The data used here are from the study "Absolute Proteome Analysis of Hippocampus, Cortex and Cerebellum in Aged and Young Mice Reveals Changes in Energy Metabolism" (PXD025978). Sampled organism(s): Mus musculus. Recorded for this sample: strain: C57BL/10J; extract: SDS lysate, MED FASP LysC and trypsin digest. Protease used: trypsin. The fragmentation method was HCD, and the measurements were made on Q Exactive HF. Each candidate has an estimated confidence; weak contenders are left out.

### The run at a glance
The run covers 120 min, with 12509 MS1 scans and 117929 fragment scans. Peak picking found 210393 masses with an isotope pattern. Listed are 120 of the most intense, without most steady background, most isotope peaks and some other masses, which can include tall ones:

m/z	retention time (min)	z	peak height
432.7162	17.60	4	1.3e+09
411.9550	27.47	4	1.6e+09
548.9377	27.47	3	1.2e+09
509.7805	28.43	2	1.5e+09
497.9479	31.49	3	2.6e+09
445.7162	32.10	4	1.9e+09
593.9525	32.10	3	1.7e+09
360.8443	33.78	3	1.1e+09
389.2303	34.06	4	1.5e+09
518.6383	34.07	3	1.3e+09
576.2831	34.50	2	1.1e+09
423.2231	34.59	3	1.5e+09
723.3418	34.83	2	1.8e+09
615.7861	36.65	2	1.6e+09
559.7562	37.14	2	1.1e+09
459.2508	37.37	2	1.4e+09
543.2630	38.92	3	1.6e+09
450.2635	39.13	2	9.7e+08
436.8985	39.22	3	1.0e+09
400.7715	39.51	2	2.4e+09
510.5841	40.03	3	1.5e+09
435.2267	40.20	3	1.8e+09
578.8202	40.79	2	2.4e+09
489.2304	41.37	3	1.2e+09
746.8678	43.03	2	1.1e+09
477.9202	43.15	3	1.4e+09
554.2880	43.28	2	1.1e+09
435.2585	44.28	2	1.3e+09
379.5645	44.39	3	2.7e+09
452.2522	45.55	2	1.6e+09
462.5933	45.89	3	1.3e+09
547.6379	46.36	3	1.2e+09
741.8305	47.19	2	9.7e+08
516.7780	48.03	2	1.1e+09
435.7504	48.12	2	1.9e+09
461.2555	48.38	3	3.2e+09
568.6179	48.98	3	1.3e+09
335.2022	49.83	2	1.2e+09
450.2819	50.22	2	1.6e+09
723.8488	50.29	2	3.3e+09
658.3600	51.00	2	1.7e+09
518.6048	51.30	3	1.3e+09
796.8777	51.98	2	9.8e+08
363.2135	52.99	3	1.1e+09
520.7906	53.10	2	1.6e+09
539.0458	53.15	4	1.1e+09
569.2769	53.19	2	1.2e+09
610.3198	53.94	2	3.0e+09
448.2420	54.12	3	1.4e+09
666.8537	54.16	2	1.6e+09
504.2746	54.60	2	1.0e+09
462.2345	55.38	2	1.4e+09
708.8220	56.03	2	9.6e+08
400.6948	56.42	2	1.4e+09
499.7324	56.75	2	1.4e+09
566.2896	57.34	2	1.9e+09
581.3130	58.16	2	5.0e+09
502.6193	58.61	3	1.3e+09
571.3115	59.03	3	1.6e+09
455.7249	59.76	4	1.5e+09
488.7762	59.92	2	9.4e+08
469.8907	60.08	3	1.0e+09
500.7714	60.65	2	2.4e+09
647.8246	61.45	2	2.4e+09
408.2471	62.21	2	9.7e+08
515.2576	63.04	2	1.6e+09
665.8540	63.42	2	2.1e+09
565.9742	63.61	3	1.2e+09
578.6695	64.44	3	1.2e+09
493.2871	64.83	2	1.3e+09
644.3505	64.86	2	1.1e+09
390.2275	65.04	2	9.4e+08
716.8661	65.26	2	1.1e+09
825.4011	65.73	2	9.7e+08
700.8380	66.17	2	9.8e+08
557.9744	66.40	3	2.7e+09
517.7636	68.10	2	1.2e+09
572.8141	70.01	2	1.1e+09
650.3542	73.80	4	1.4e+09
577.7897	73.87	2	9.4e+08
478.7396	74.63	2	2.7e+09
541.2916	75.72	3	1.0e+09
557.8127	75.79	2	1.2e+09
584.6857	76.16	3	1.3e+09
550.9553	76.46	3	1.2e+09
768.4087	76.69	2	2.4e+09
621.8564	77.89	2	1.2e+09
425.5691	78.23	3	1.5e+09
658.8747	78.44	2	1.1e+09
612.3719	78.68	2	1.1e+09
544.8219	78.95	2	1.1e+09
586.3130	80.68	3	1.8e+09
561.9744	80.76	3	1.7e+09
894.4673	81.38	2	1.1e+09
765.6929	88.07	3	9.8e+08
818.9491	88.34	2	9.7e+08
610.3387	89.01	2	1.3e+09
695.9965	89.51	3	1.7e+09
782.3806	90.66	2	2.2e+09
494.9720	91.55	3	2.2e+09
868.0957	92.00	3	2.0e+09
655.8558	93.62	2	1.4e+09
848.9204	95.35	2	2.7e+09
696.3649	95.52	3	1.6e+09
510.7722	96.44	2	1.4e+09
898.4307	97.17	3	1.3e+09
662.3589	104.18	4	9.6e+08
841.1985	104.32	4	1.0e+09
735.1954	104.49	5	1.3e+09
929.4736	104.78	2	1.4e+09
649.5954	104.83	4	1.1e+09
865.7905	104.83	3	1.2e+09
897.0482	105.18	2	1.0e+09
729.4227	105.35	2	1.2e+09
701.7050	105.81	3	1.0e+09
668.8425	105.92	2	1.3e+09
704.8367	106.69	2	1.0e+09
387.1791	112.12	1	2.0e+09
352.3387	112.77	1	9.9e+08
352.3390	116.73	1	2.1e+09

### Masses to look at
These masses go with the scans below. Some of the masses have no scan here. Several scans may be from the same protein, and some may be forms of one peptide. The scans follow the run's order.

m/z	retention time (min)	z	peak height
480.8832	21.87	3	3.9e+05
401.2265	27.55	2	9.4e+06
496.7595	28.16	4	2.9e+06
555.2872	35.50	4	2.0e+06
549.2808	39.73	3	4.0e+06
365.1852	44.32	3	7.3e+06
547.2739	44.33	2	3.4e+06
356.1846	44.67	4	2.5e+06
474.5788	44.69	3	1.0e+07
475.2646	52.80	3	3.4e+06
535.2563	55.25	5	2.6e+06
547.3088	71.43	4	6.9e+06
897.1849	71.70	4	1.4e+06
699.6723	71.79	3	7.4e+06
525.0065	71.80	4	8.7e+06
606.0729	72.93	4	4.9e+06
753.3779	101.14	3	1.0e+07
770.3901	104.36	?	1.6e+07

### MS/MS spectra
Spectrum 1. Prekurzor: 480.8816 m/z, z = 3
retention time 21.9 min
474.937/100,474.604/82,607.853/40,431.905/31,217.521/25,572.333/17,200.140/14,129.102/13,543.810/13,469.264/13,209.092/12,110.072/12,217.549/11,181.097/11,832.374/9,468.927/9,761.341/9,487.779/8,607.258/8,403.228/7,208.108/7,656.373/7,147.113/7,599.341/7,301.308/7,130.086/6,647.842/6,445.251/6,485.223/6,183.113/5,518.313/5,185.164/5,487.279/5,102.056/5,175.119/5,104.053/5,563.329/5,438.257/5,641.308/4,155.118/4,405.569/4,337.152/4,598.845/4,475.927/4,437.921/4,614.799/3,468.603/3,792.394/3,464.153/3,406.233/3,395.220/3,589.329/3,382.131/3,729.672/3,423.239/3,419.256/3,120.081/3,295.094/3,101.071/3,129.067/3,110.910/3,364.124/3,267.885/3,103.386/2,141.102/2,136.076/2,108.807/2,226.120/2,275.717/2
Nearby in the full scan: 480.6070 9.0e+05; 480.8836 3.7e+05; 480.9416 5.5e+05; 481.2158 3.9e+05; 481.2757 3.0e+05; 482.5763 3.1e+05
Labelled peaks: 175.119 is y(1) | 403.228 is y(3) | 761.341 is y(6) | 832.374 is y(7) | 485.223 is y(8)++ | 607.258 is y(10)++ | 200.140 is a(2) | 102.056 is immonium E | 110.072 is immonium H
Best hit: NIDEHANEDVER (confidence 0.70) / other (confidence 0.30)
From: Ras-related protein Rab-10 (Rab10, P61027), if the peptide is right

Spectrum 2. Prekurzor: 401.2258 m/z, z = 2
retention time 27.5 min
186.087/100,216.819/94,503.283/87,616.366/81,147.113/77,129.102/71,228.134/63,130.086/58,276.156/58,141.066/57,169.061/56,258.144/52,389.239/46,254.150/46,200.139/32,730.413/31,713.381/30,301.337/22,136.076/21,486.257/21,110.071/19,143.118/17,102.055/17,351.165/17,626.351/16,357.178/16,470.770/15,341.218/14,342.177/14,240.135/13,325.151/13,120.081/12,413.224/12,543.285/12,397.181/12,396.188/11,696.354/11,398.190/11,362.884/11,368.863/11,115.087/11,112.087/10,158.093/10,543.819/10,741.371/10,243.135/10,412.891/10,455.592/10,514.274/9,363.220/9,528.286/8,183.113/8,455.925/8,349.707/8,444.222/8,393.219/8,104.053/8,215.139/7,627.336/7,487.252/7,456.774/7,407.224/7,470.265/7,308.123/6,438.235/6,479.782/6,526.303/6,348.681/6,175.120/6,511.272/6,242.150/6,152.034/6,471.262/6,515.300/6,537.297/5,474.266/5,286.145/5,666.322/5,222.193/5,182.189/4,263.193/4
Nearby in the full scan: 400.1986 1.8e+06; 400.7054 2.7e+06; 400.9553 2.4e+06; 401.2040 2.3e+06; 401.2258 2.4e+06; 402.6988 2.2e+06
Labelled peaks: 147.113 is y(1) | 276.156 is y(2) | 389.239 is y(3) | 503.283 is y(4) | 616.366 is y(5) | 730.413 is y(6) | 186.087 is b(2) | 526.303 is b(5) | 129.102 is y(1)-H2O | 130.086 is y(1)-NH3 | 258.144 is y(2)-H2O | 486.257 is y(4)-NH3 | 713.381 is y(6)-NH3 | 169.061 is b(2)-NH3 | 396.188 is b(4)-NH3 | 158.093 is a(2) | 200.139 is int. NI-CO | 215.139 is int. IE-CO | 228.134 is int. NI | 243.135 is int. IE | 341.218 is int. INI | 342.177 is int. NIN | 357.178 is int. NIE | 470.265 is int. INIE | 102.055 is immonium E
Best hit: ANINIEK (confidence 0.98)
From: Ras-related protein Rab-10 (Rab10, P61027)

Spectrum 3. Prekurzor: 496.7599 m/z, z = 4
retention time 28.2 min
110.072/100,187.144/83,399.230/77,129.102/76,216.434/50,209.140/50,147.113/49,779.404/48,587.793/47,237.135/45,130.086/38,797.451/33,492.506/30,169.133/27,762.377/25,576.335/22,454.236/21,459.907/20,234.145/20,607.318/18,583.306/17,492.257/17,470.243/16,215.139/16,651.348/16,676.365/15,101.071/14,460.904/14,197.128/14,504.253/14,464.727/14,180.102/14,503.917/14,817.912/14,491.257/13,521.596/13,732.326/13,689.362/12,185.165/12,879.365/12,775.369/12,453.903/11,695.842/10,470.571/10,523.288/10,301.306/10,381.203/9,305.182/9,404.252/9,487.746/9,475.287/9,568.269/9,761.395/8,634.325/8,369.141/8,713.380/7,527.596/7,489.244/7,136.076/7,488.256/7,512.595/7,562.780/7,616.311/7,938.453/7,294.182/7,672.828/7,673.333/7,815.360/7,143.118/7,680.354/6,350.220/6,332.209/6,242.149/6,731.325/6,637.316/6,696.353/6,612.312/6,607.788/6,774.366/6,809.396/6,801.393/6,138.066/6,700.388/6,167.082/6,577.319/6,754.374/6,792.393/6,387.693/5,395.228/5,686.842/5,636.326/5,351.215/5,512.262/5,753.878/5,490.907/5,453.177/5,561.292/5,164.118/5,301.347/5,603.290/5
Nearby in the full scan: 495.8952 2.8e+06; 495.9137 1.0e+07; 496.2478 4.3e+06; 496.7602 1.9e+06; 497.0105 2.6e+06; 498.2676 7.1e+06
Labelled peaks: 147.113 is y(1) | 305.182 is y(3) | 404.252 is y(4) | 475.287 is y(5) | 576.335 is y(6) | 562.780 is y(12)++ | 689.362 is y(14)++ | 459.907 is y(14)+++ | 753.878 is y(15)++ | 817.912 is y(16)++ | 583.306 is y(17)+++ | 237.135 is b(2) | 350.220 is b(3) | 607.318 is b(5) | 587.793 is b(11)++ | 636.326 is b(12)++ | 503.917 is b(14)+++ | 527.596 is b(15)+++ | 129.102 is y(1)-H2O | 130.086 is y(1)-NH3 | 454.236 is y(10)-NH3++ | 680.354 is y(14)-H2O++ | 809.396 is y(16)-NH3++ | 332.209 is b(3)-H2O | 695.842 is b(13)-H2O++ | 209.140 is a(2) | 492.257 is precursor-H2O++++ | 492.506 is precursor-NH3++++ | 351.215 is int. PRP | 568.269 is int. PRPCGG | 101.071 is immonium Q | 110.072 is immonium H | 504.253 is b(14)+++ 13C | 754.374 is y(15)++ 13C
Best hit: HVIQEPRPCGGPHTAVGTK (confidence 0.99)
From: Dolichyldiphosphatase 1 (Dolpp1, Q9JMF7)

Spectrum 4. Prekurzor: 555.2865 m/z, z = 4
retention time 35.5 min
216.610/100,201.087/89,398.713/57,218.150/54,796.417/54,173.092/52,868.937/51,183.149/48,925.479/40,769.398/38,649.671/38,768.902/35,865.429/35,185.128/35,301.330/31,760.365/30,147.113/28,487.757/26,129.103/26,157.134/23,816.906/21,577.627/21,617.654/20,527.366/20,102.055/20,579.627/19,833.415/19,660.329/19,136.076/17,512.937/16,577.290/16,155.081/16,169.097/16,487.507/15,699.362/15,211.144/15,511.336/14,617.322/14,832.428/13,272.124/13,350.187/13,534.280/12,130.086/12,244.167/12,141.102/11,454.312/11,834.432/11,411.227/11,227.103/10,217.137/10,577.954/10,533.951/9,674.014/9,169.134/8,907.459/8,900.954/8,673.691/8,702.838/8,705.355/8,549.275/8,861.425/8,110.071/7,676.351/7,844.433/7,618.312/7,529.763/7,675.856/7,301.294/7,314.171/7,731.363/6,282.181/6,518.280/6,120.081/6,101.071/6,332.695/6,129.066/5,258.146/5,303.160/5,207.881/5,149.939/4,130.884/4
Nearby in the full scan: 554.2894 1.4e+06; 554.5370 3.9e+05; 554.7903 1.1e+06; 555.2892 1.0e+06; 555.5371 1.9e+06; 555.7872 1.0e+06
Labelled peaks: 147.113 is y(1) | 218.150 is y(2) | 832.428 is y(9) | 529.763 is y(11)++ | 768.902 is y(16)++ | 512.937 is y(16)+++ | 833.415 is y(17)++ | 868.937 is y(18)++ | 579.627 is y(18)+++ | 925.479 is y(19)++ | 617.322 is y(19)+++ | 649.671 is y(20)+++ | 487.507 is y(20)++++ | 201.087 is b(2) | 272.124 is b(3) | 129.103 is y(1)-H2O | 130.086 is y(1)-NH3 | 487.757 is b(10)-H2O++ | 173.092 is a(2) | 282.181 is int. APL | 314.171 is int. LAE | 102.055 is immonium E | 617.654 is y(19)+++ 13C | 769.398 is y(16)++ 13C
Best hit: AEAPLAEPRGPAPESGGARADAK (confidence 0.90)
From: Oligodendrocyte transcription factor 1 (Olig1, Q9JKN5)

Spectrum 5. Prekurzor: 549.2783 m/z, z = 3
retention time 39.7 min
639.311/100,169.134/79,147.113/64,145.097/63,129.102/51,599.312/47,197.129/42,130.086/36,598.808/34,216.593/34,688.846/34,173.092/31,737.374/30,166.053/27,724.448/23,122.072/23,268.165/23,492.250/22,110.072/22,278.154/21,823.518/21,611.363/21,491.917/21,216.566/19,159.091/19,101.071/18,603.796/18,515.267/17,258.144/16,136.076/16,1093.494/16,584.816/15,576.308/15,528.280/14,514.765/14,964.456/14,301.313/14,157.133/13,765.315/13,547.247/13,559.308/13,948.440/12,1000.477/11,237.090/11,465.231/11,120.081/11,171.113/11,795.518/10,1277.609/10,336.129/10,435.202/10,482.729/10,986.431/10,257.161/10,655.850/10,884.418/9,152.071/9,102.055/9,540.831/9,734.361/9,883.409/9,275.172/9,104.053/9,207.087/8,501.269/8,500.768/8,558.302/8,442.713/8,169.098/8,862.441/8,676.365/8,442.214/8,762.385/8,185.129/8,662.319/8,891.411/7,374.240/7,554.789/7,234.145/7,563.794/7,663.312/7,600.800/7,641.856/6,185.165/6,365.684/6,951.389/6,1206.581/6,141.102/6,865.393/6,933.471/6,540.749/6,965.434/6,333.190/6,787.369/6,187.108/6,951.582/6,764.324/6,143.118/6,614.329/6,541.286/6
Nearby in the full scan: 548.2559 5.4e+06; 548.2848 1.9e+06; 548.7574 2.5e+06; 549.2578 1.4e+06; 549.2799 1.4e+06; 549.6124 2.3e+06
Labelled peaks: 147.113 is y(1) | 278.154 is y(2) | 734.361 is y(6) | 964.456 is y(8) | 482.729 is y(8)++ | 1093.494 is y(9) | 547.247 is y(9)++ | 1206.581 is y(10) | 603.796 is y(10)++ | 1277.609 is y(11) | 639.311 is y(11)++ | 688.846 is y(12)++ | 737.374 is y(13)++ | 491.917 is y(13)+++ | 173.092 is b(2) | 129.102 is y(1)-H2O | 130.086 is y(1)-NH3 | 145.097 is a(2) | 268.165 is int. APV | 102.055 is immonium E | 104.053 is immonium M | 492.250 is y(13)+++ 13C
Best hit: TAPVALETENRGEMK (confidence 0.99)
From: Synaptotagmin-like protein 2 (Sytl2, Q99N50)

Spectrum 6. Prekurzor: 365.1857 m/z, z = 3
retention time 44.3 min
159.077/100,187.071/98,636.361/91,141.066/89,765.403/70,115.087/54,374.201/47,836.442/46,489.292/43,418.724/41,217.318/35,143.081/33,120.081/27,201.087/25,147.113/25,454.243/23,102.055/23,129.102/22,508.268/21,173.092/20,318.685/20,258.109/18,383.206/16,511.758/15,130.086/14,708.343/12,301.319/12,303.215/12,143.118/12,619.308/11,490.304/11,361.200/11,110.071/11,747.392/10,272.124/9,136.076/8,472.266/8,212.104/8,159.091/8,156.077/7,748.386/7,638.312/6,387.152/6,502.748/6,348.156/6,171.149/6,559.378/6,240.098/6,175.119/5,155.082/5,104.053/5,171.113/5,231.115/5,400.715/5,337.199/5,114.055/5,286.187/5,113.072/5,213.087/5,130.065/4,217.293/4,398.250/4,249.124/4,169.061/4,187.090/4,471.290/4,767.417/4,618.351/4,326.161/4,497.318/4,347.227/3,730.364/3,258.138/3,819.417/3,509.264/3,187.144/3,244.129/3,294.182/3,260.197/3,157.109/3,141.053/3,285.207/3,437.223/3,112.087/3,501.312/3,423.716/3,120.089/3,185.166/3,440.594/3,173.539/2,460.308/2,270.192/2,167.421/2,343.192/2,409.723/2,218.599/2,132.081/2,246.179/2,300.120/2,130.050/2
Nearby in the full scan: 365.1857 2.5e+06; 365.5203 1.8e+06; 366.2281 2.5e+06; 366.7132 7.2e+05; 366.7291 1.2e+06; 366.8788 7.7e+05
Labelled peaks: 147.113 is y(1) | 303.215 is y(2) | 489.292 is y(3) | 636.361 is y(4) | 318.685 is y(4)++ | 765.403 is y(5) | 383.206 is y(5)++ | 836.442 is y(6) | 418.724 is y(6)++ | 454.243 is y(7)++ | 511.758 is y(8)++ | 187.071 is b(2) | 258.109 is b(3) | 129.102 is y(1)-H2O | 130.086 is y(1)-NH3 | 286.187 is y(2)-NH3 | 472.266 is y(3)-NH3 | 618.351 is y(4)-H2O | 747.392 is y(5)-H2O | 748.386 is y(5)-NH3 | 374.201 is y(5)-H2O++ | 819.417 is y(6)-NH3 | 409.723 is y(6)-H2O++ | 502.748 is y(8)-H2O++ | 169.061 is b(2)-H2O | 240.098 is b(3)-H2O | 159.077 is a(2) | 115.087 is int. AA-CO | 143.081 is int. AA | 173.092 is int. AE-CO | 201.087 is int. AE | 272.124 is int. AAE | 348.156 is int. AEF | 387.152 is int. DAAE | 102.055 is immonium E | 112.087 is immonium R-NH3 | 120.081 is immonium F | 159.091 is immonium W
Best hit: ADAAEFWRK (confidence 0.99)
From: E3 ubiquitin-protein ligase CBL (Cbl, P22682) (or a close relative)

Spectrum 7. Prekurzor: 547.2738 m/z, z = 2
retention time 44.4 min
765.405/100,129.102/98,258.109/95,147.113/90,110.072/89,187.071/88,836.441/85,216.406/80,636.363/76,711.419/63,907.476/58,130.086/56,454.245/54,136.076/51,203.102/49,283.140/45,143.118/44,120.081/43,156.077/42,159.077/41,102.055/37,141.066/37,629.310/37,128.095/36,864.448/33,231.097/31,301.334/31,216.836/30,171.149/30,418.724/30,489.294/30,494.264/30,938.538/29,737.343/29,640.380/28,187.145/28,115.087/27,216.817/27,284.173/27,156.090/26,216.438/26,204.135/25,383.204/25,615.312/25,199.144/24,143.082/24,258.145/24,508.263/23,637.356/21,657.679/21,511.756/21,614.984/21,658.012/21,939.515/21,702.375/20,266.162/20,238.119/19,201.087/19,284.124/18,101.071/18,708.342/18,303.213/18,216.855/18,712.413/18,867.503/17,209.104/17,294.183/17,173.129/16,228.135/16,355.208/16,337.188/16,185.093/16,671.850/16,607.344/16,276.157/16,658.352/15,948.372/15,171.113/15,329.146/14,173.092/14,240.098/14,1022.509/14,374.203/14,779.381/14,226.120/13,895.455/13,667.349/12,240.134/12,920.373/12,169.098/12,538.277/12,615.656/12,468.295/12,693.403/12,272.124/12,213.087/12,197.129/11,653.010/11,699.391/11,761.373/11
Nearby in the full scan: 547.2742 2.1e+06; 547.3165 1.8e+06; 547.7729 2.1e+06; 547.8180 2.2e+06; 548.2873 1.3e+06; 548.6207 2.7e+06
Same neutral mass as scan 6, in a different charge state and at about the same time. Shared peaks include that scan's y(3), y(4), y(5), y(5)++, y(6), y(6)++, y(7)++ and y(8)++.
Labelled peaks: 147.113 is y(1) | 303.213 is y(2) | 489.294 is y(3) | 636.363 is y(4) | 765.405 is y(5) | 383.204 is y(5)++ | 836.441 is y(6) | 418.724 is y(6)++ | 907.476 is y(7) | 454.245 is y(7)++ | 1022.509 is y(8) | 511.756 is y(8)++ | 187.071 is b(2) | 258.109 is b(3) | 329.146 is b(4) | 129.102 is y(1)-H2O | 130.086 is y(1)-NH3 | 374.203 is y(5)-H2O++ | 240.098 is b(3)-H2O | 159.077 is a(2) | 272.124 is int. AAE | 102.055 is immonium E | 120.081 is immonium F
Best hit: ADAAEFWRK (confidence 0.99)
From: E3 ubiquitin-protein ligase CBL (Cbl, P22682) (or a close relative)

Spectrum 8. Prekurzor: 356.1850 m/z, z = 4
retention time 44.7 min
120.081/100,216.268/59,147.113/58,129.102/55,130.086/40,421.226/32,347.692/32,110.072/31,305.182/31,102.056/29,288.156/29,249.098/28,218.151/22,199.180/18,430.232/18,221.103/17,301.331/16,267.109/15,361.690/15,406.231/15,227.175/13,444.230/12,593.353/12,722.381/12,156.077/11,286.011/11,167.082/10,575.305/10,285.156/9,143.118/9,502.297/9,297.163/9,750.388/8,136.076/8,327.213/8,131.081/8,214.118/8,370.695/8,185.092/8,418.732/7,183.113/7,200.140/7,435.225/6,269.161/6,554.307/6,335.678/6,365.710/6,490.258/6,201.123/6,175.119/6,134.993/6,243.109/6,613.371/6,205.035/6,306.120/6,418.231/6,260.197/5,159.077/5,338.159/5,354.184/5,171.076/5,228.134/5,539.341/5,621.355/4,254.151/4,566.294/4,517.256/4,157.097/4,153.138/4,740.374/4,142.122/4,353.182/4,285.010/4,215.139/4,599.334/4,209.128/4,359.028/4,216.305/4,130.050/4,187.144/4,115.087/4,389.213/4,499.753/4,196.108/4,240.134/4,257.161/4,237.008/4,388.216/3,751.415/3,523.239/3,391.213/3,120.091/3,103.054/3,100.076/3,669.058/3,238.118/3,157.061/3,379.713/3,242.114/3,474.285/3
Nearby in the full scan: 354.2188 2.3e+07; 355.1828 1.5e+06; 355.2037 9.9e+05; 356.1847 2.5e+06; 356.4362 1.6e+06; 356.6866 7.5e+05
Labelled peaks: 147.113 is y(1) | 218.151 is y(2) | 305.182 is y(3) | 406.231 is y(4) | 267.109 is b(2) | 297.163 is b(5)++ | 740.374 is b(6) | 370.695 is b(6)++ | 444.230 is b(7)++ | 129.102 is y(1)-H2O | 130.086 is y(1)-NH3 | 200.140 is y(2)-H2O | 201.123 is y(2)-NH3 | 288.156 is y(3)-NH3 | 388.216 is y(4)-H2O | 517.256 is y(5)-H2O | 249.098 is b(2)-H2O | 306.120 is b(3)-H2O | 575.305 is b(5)-H2O | 722.381 is b(6)-H2O | 361.690 is b(6)-H2O++ | 435.225 is b(7)-H2O++ | 499.753 is b(8)-H2O++ | 102.056 is a(1) | 131.081 is int. SA-CO | 159.077 is int. SA | 327.213 is int. GIR | 474.285 is int. GIRF | 110.072 is immonium H | 120.081 is immonium F
Best hit: EHGIRFFETSAK (confidence 0.99)
From: Ras-related protein Rab-10 (Rab10, P61027)

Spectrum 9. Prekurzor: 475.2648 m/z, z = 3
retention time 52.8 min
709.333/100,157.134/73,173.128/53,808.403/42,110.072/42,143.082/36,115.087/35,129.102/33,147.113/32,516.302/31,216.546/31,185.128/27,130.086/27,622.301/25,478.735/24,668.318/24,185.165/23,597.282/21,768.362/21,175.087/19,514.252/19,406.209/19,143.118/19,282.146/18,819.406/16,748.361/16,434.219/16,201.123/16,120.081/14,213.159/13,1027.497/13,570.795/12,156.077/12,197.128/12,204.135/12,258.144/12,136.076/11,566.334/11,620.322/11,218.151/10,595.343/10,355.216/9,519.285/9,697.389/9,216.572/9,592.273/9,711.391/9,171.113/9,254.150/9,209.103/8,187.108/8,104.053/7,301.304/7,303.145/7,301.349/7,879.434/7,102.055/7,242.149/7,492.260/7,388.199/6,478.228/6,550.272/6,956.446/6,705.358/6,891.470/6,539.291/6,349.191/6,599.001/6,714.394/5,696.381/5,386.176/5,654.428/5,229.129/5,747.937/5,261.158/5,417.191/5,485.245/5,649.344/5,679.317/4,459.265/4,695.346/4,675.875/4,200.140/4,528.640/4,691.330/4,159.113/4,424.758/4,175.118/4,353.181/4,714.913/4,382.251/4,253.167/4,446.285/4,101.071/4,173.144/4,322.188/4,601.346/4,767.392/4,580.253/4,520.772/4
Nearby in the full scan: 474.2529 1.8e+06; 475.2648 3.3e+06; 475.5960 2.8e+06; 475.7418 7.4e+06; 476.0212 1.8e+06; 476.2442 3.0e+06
Labelled peaks: 147.113 is y(1) | 218.151 is y(2) | 349.191 is y(3) | 478.228 is y(4) | 705.358 is y(6) | 353.181 is y(6)++ | 819.406 is y(7) | 956.446 is y(8) | 478.735 is y(8)++ | 1027.497 is y(9) | 514.252 is y(9)++ | 570.795 is y(10)++ | 620.322 is y(11)++ | 185.128 is b(2) | 129.102 is y(1)-H2O | 130.086 is y(1)-NH3 | 200.140 is y(2)-H2O | 201.123 is y(2)-NH3 | 157.134 is a(2) | 322.188 is int. IAH | 102.055 is immonium E | 104.053 is immonium M | 110.072 is immonium H
Best hit: ALVIAHNNIEMAK (confidence 0.90)
From: E3 ubiquitin-protein ligase CBL (Cbl, P22682)

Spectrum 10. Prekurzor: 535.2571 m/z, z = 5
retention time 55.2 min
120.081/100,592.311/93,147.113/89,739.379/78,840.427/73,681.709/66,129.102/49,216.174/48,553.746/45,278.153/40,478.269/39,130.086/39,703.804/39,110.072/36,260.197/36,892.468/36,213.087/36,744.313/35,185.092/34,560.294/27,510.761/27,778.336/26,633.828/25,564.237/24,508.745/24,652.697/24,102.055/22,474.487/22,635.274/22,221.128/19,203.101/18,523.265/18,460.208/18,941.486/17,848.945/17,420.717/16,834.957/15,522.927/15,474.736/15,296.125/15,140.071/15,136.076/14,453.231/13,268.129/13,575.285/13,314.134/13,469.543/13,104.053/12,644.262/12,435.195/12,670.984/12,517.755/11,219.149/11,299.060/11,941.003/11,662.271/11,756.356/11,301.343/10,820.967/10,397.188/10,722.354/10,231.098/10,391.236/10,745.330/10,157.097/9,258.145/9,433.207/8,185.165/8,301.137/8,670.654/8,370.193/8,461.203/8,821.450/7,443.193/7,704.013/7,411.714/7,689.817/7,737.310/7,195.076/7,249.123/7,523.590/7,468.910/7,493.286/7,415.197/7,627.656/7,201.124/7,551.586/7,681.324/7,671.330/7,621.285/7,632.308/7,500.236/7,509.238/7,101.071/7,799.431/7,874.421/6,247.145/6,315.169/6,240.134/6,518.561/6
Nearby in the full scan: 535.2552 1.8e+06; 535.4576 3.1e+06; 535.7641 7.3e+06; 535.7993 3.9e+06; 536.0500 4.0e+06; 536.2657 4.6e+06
Labelled peaks: -
Best hit: no confident match

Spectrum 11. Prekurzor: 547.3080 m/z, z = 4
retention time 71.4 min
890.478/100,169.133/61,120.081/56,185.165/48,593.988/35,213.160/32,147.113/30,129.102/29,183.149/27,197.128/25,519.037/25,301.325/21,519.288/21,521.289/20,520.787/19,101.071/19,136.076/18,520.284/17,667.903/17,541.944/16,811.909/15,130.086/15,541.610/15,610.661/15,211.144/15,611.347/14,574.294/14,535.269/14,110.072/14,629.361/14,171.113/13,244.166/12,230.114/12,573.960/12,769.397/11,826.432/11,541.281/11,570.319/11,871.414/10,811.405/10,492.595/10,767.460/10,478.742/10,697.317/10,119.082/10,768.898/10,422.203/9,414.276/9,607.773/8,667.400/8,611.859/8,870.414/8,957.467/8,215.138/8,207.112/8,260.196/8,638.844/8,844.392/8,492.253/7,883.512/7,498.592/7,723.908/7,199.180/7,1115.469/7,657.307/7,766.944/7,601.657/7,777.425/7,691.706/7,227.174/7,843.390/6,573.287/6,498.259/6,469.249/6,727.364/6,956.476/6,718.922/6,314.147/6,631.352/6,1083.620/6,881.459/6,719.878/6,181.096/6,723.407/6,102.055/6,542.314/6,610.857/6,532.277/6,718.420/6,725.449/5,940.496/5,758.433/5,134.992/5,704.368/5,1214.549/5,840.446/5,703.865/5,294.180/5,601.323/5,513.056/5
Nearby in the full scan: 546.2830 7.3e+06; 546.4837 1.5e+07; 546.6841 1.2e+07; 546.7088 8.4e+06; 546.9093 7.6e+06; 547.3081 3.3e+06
Labelled peaks: 147.113 is y(1) | 244.166 is y(2) | 1083.620 is y(9) | 542.314 is y(9)++ | 890.478 is y(16)++ | 593.988 is y(16)+++ | 691.706 is y(19)+++ | 519.037 is y(19)++++ | 211.144 is b(2) | 610.661 is b(17)+++ | 129.102 is y(1)-H2O | 130.086 is y(1)-NH3 | 183.149 is a(2) | 294.180 is int. PPV | 519.288 is y(19)++++ 13C
Best hit: LPPVPSSRPGDSWLSRPIPK (confidence 0.90)
From: E3 ubiquitin-protein ligase CBL (Cbl, P22682)

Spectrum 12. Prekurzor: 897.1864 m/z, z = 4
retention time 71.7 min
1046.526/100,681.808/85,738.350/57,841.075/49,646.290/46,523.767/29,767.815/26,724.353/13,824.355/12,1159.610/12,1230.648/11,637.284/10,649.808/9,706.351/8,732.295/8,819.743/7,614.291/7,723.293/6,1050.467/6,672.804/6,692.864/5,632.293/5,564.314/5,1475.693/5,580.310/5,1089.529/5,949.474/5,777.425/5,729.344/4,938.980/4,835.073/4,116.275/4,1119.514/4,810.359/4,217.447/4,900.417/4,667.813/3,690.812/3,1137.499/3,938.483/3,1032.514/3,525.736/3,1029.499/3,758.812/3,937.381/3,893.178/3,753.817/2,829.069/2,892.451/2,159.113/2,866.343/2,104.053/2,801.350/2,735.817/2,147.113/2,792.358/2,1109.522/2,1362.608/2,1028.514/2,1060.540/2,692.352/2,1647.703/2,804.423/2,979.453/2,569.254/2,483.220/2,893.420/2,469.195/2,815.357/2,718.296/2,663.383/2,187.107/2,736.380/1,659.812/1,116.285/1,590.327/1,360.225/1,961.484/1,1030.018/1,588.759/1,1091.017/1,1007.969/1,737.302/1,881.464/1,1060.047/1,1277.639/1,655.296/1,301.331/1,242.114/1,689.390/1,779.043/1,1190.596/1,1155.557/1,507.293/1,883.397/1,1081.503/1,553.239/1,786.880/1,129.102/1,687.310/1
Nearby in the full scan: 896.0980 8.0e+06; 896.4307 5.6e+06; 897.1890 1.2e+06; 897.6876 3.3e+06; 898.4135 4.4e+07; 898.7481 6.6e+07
Labelled peaks: 614.291 is y(5) | 938.483 is y(8) | 187.107 is b(2) | 580.310 is b(6) | 949.474 is b(9) | 1046.526 is b(10) | 523.767 is b(10)++ | 1159.610 is b(11) | 1028.514 is b(10)-H2O | 1029.499 is b(10)-NH3 | 159.113 is a(2) | 104.053 is immonium M
Best hit: VSPQPAMHTPLESWNPSLDQHPTPAPRACQHR (confidence 0.60) / other (confidence 0.40)
From: MLX interacting protein-like (Mlxipl, F6Q3B6), if the peptide is right

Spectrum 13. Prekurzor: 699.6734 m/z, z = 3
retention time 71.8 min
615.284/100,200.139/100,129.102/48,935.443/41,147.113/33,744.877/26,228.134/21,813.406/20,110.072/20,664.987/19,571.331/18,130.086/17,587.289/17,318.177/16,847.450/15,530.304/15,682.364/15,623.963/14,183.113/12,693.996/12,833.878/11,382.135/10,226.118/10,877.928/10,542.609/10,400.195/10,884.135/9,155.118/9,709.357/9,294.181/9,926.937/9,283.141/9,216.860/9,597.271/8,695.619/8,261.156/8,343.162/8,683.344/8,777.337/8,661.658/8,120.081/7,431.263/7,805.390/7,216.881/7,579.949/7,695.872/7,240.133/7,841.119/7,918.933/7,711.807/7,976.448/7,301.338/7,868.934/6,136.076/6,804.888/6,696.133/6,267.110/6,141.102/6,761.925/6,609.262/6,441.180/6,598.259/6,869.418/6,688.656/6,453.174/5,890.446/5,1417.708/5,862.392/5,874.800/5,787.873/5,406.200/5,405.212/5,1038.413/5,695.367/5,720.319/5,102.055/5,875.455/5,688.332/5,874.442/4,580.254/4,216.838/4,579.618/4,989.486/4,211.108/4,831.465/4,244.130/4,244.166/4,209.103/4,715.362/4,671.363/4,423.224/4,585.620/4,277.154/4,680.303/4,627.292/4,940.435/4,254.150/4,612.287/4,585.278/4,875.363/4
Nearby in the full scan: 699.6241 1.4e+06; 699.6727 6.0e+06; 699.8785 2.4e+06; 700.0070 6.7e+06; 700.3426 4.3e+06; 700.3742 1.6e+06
Labelled peaks: 147.113 is y(1) | 261.156 is y(2) | 318.177 is y(3) | 431.263 is y(4) | 530.304 is y(9)++ | 1417.708 is y(12) | 709.357 is y(12)++ | 744.877 is y(13)++ | 813.406 is y(14)++ | 877.928 is y(15)++ | 585.620 is y(15)+++ | 935.443 is y(16)++ | 623.963 is y(16)+++ | 661.658 is y(17)+++ | 228.134 is b(2) | 343.162 is b(3) | 609.262 is b(5) | 680.303 is b(6) | 1038.413 is b(9) | 777.337 is b(13)++ | 833.878 is b(14)++ | 918.933 is b(16)++ | 129.102 is y(1)-H2O | 130.086 is y(1)-NH3 | 244.130 is y(2)-NH3 | 804.888 is y(14)-NH3++ | 869.418 is y(15)-NH3++ | 926.937 is y(16)-NH3++ | 211.108 is b(2)-NH3 | 200.139 is a(2) | 693.996 is precursor-NH3+++ | 209.103 is int. HA | 267.110 is int. EH | 382.135 is int. DEH | 453.174 is int. DEHA | 102.055 is immonium E | 110.072 is immonium H | 805.390 is y(14)-NH3++ 13C
Best hit: NIDEHANEDVERMLLGNK (confidence 0.99)
From: Ras-related protein Rab-10 (Rab10, P61027)

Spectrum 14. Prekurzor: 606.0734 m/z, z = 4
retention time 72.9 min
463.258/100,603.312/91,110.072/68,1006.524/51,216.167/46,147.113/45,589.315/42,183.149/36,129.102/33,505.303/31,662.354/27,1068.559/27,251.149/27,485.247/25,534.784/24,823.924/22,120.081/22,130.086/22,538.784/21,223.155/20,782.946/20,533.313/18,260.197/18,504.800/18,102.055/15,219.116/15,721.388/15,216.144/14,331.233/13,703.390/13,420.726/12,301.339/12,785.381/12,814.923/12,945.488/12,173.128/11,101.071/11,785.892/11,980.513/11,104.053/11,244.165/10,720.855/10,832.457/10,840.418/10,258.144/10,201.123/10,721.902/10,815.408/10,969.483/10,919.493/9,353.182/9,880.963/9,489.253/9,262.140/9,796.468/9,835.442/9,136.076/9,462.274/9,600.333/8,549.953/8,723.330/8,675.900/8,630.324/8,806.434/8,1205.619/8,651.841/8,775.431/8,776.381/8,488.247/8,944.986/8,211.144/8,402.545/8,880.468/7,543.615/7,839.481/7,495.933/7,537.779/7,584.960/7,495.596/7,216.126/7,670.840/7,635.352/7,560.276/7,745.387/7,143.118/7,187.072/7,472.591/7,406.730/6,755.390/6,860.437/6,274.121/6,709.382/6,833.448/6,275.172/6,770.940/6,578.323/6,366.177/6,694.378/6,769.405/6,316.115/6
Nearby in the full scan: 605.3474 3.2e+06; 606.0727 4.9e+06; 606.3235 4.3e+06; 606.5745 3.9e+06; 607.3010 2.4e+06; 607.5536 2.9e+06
Labelled peaks: 147.113 is y(1) | 260.197 is y(2) | 331.233 is y(3) | 462.274 is y(4) | 533.313 is y(5) | 662.354 is y(6) | 775.431 is y(7) | 832.457 is y(8) | 919.493 is y(9) | 1006.524 is y(10) | 703.390 is b(6) | 420.726 is b(7)++ | 969.483 is b(8) | 485.247 is b(8)++ | 1068.559 is b(9) | 534.784 is b(9)++ | 1205.619 is b(10) | 603.312 is b(10)++ | 402.545 is b(10)+++ | 651.841 is b(11)++ | 472.591 is b(12)+++ | 823.924 is b(15)++ | 880.468 is b(16)++ | 944.986 is b(17)++ | 630.324 is b(17)+++ | 980.513 is b(18)++ | 129.102 is y(1)-H2O | 130.086 is y(1)-NH3 | 814.923 is b(15)-H2O++ | 815.408 is b(15)-NH3++ | 173.128 is int. IS-CO | 183.149 is int. PI-CO | 201.123 is int. IS | 211.144 is int. PI | 223.155 is int. LH-CO | 251.149 is int. LH | 258.144 is int. SGL | 274.121 is int. AMA | 366.177 is int. HEV | 101.071 is immonium Q | 102.055 is immonium E | 104.053 is immonium M | 110.072 is immonium H | 120.081 is immonium F | 880.963 is b(16)++ 13C | 945.488 is b(17)++ 13C
Best hit: SFRQALHEVHPISSGLEAMALK (confidence 0.99)
From: E3 ubiquitin-protein ligase CBL (Cbl, P22682)

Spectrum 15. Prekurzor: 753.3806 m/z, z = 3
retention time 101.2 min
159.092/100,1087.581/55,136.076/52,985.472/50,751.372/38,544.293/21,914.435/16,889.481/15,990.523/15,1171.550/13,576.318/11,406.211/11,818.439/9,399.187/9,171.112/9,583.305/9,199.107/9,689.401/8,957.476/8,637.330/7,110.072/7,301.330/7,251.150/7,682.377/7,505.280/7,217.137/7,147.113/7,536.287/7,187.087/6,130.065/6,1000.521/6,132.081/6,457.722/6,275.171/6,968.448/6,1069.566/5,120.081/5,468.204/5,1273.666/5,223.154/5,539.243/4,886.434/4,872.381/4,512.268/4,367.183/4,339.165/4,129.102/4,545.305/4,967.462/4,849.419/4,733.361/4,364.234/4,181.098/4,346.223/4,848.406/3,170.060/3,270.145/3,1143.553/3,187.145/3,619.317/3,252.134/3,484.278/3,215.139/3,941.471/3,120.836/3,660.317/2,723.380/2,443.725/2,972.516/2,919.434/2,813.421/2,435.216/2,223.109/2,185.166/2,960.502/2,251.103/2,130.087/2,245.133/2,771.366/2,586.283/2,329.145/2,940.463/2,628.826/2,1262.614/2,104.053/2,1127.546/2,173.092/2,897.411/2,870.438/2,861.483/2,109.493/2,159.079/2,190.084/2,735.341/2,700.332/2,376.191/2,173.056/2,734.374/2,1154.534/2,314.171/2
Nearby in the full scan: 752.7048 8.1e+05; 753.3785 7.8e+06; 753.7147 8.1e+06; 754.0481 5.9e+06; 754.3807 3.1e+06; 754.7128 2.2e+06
Labelled peaks: 147.113 is y(1) | 275.171 is y(3) | 406.211 is y(4) | 505.280 is y(5) | 576.318 is y(6) | 689.401 is y(7) | 818.439 is y(8) | 889.481 is y(9) | 990.523 is y(10) | 1087.581 is y(11) | 544.293 is y(11)++ | 1273.666 is y(12) | 919.434 is y(17)++ | 251.150 is b(2) | 364.234 is b(3) | 536.287 is b(5) | 637.330 is b(6) | 751.372 is b(7) | 376.191 is b(7)++ | 914.435 is b(8) | 457.722 is b(8)++ | 985.472 is b(9) | 1171.550 is b(10) | 586.283 is b(10)++ | 129.102 is y(1)-H2O | 130.087 is y(1)-NH3 | 972.516 is y(10)-H2O | 1069.566 is y(11)-H2O | 628.826 is y(12)-NH3++ | 346.223 is b(3)-H2O | 619.317 is b(6)-H2O | 733.361 is b(7)-H2O | 367.183 is b(7)-H2O++ | 897.411 is b(8)-NH3 | 967.462 is b(9)-H2O | 968.448 is b(9)-NH3 | 1154.534 is b(10)-NH3 | 223.154 is a(2) | 723.380 is a(7) | 886.434 is a(8) | 957.476 is a(9) | 1143.553 is a(10) | 171.112 is int. LG | 173.056 is int. GD | 173.092 is int. TA | 181.098 is int. PT-H2O | 199.107 is int. PT | 252.134 is int. PTA-H2O | 270.145 is int. PTA | 314.171 is int. AEI | 399.187 is int. PTAE | 512.268 is int. PTAEI | 583.305 is int. PTAEIA | 104.053 is immonium M | 110.072 is immonium H | 136.076 is immonium Y | 159.092 is immonium W
Best hit: HLLGDTNYAWPTAEIAVMGAK (confidence 0.99)
From: Propionyl-CoA carboxylase beta chain, mitochondrial (Pccb, Q99MN9)

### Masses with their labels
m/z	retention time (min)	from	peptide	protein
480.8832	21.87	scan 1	NIDEHANEDVER (uncertain)	Rab10, if the peptide is right
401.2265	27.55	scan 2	ANINIEK	Rab10
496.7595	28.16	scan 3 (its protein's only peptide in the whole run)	HVIQEPRPCGGPHTAVGTK	Dolpp1 (rests on one peptide)
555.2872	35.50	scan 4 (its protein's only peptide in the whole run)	AEAPLAEPRGPAPESGGARADAK	Olig1 (rests on one peptide)
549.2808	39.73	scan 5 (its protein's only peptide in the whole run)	TAPVALETENRGEMK	Sytl2 (rests on one peptide)
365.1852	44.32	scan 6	ADAAEFWRK	Cbl (or a close relative)
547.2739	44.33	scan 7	ADAAEFWRK	Cbl (or a close relative)
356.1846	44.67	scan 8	EHGIRFFETSAK	Rab10
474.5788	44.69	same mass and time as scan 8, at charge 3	EHGIRFFETSAK	Rab10
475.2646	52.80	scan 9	ALVIAHNNIEMAK	Cbl
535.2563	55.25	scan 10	unknown	-
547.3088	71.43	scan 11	LPPVPSSRPGDSWLSRPIPK	Cbl
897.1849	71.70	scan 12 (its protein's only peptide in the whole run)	VSPQPAMHTPLESWNPSLDQHPTPAPRACQHR (uncertain)	Mlxipl, if the peptide is right (rests on one peptide)
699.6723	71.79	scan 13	NIDEHANEDVERMLLGNK	Rab10
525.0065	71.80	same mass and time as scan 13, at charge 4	NIDEHANEDVERMLLGNK	Rab10
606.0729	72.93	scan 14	SFRQALHEVHPISSGLEAMALK	Cbl
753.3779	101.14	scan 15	HLLGDTNYAWPTAEIAVMGAK	Pccb
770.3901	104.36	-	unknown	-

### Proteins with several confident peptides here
- Scans 2, 8 and 13: 3 peptides of Ras-related protein Rab-10 (Rab10, P61027). These scans cover residues 106-123 and 143-161 of its 200 residues. Scan 1 may belong here too.
- Scans 6, 7, 9, 11 and 14: 4 peptides of E3 ubiquitin-protein ligase CBL (Cbl, P22682). These scans cover residues 182-190, 202-223, 576-595 and 884-896 of its 913 residues. 1 of the peptides could also come from a close relative.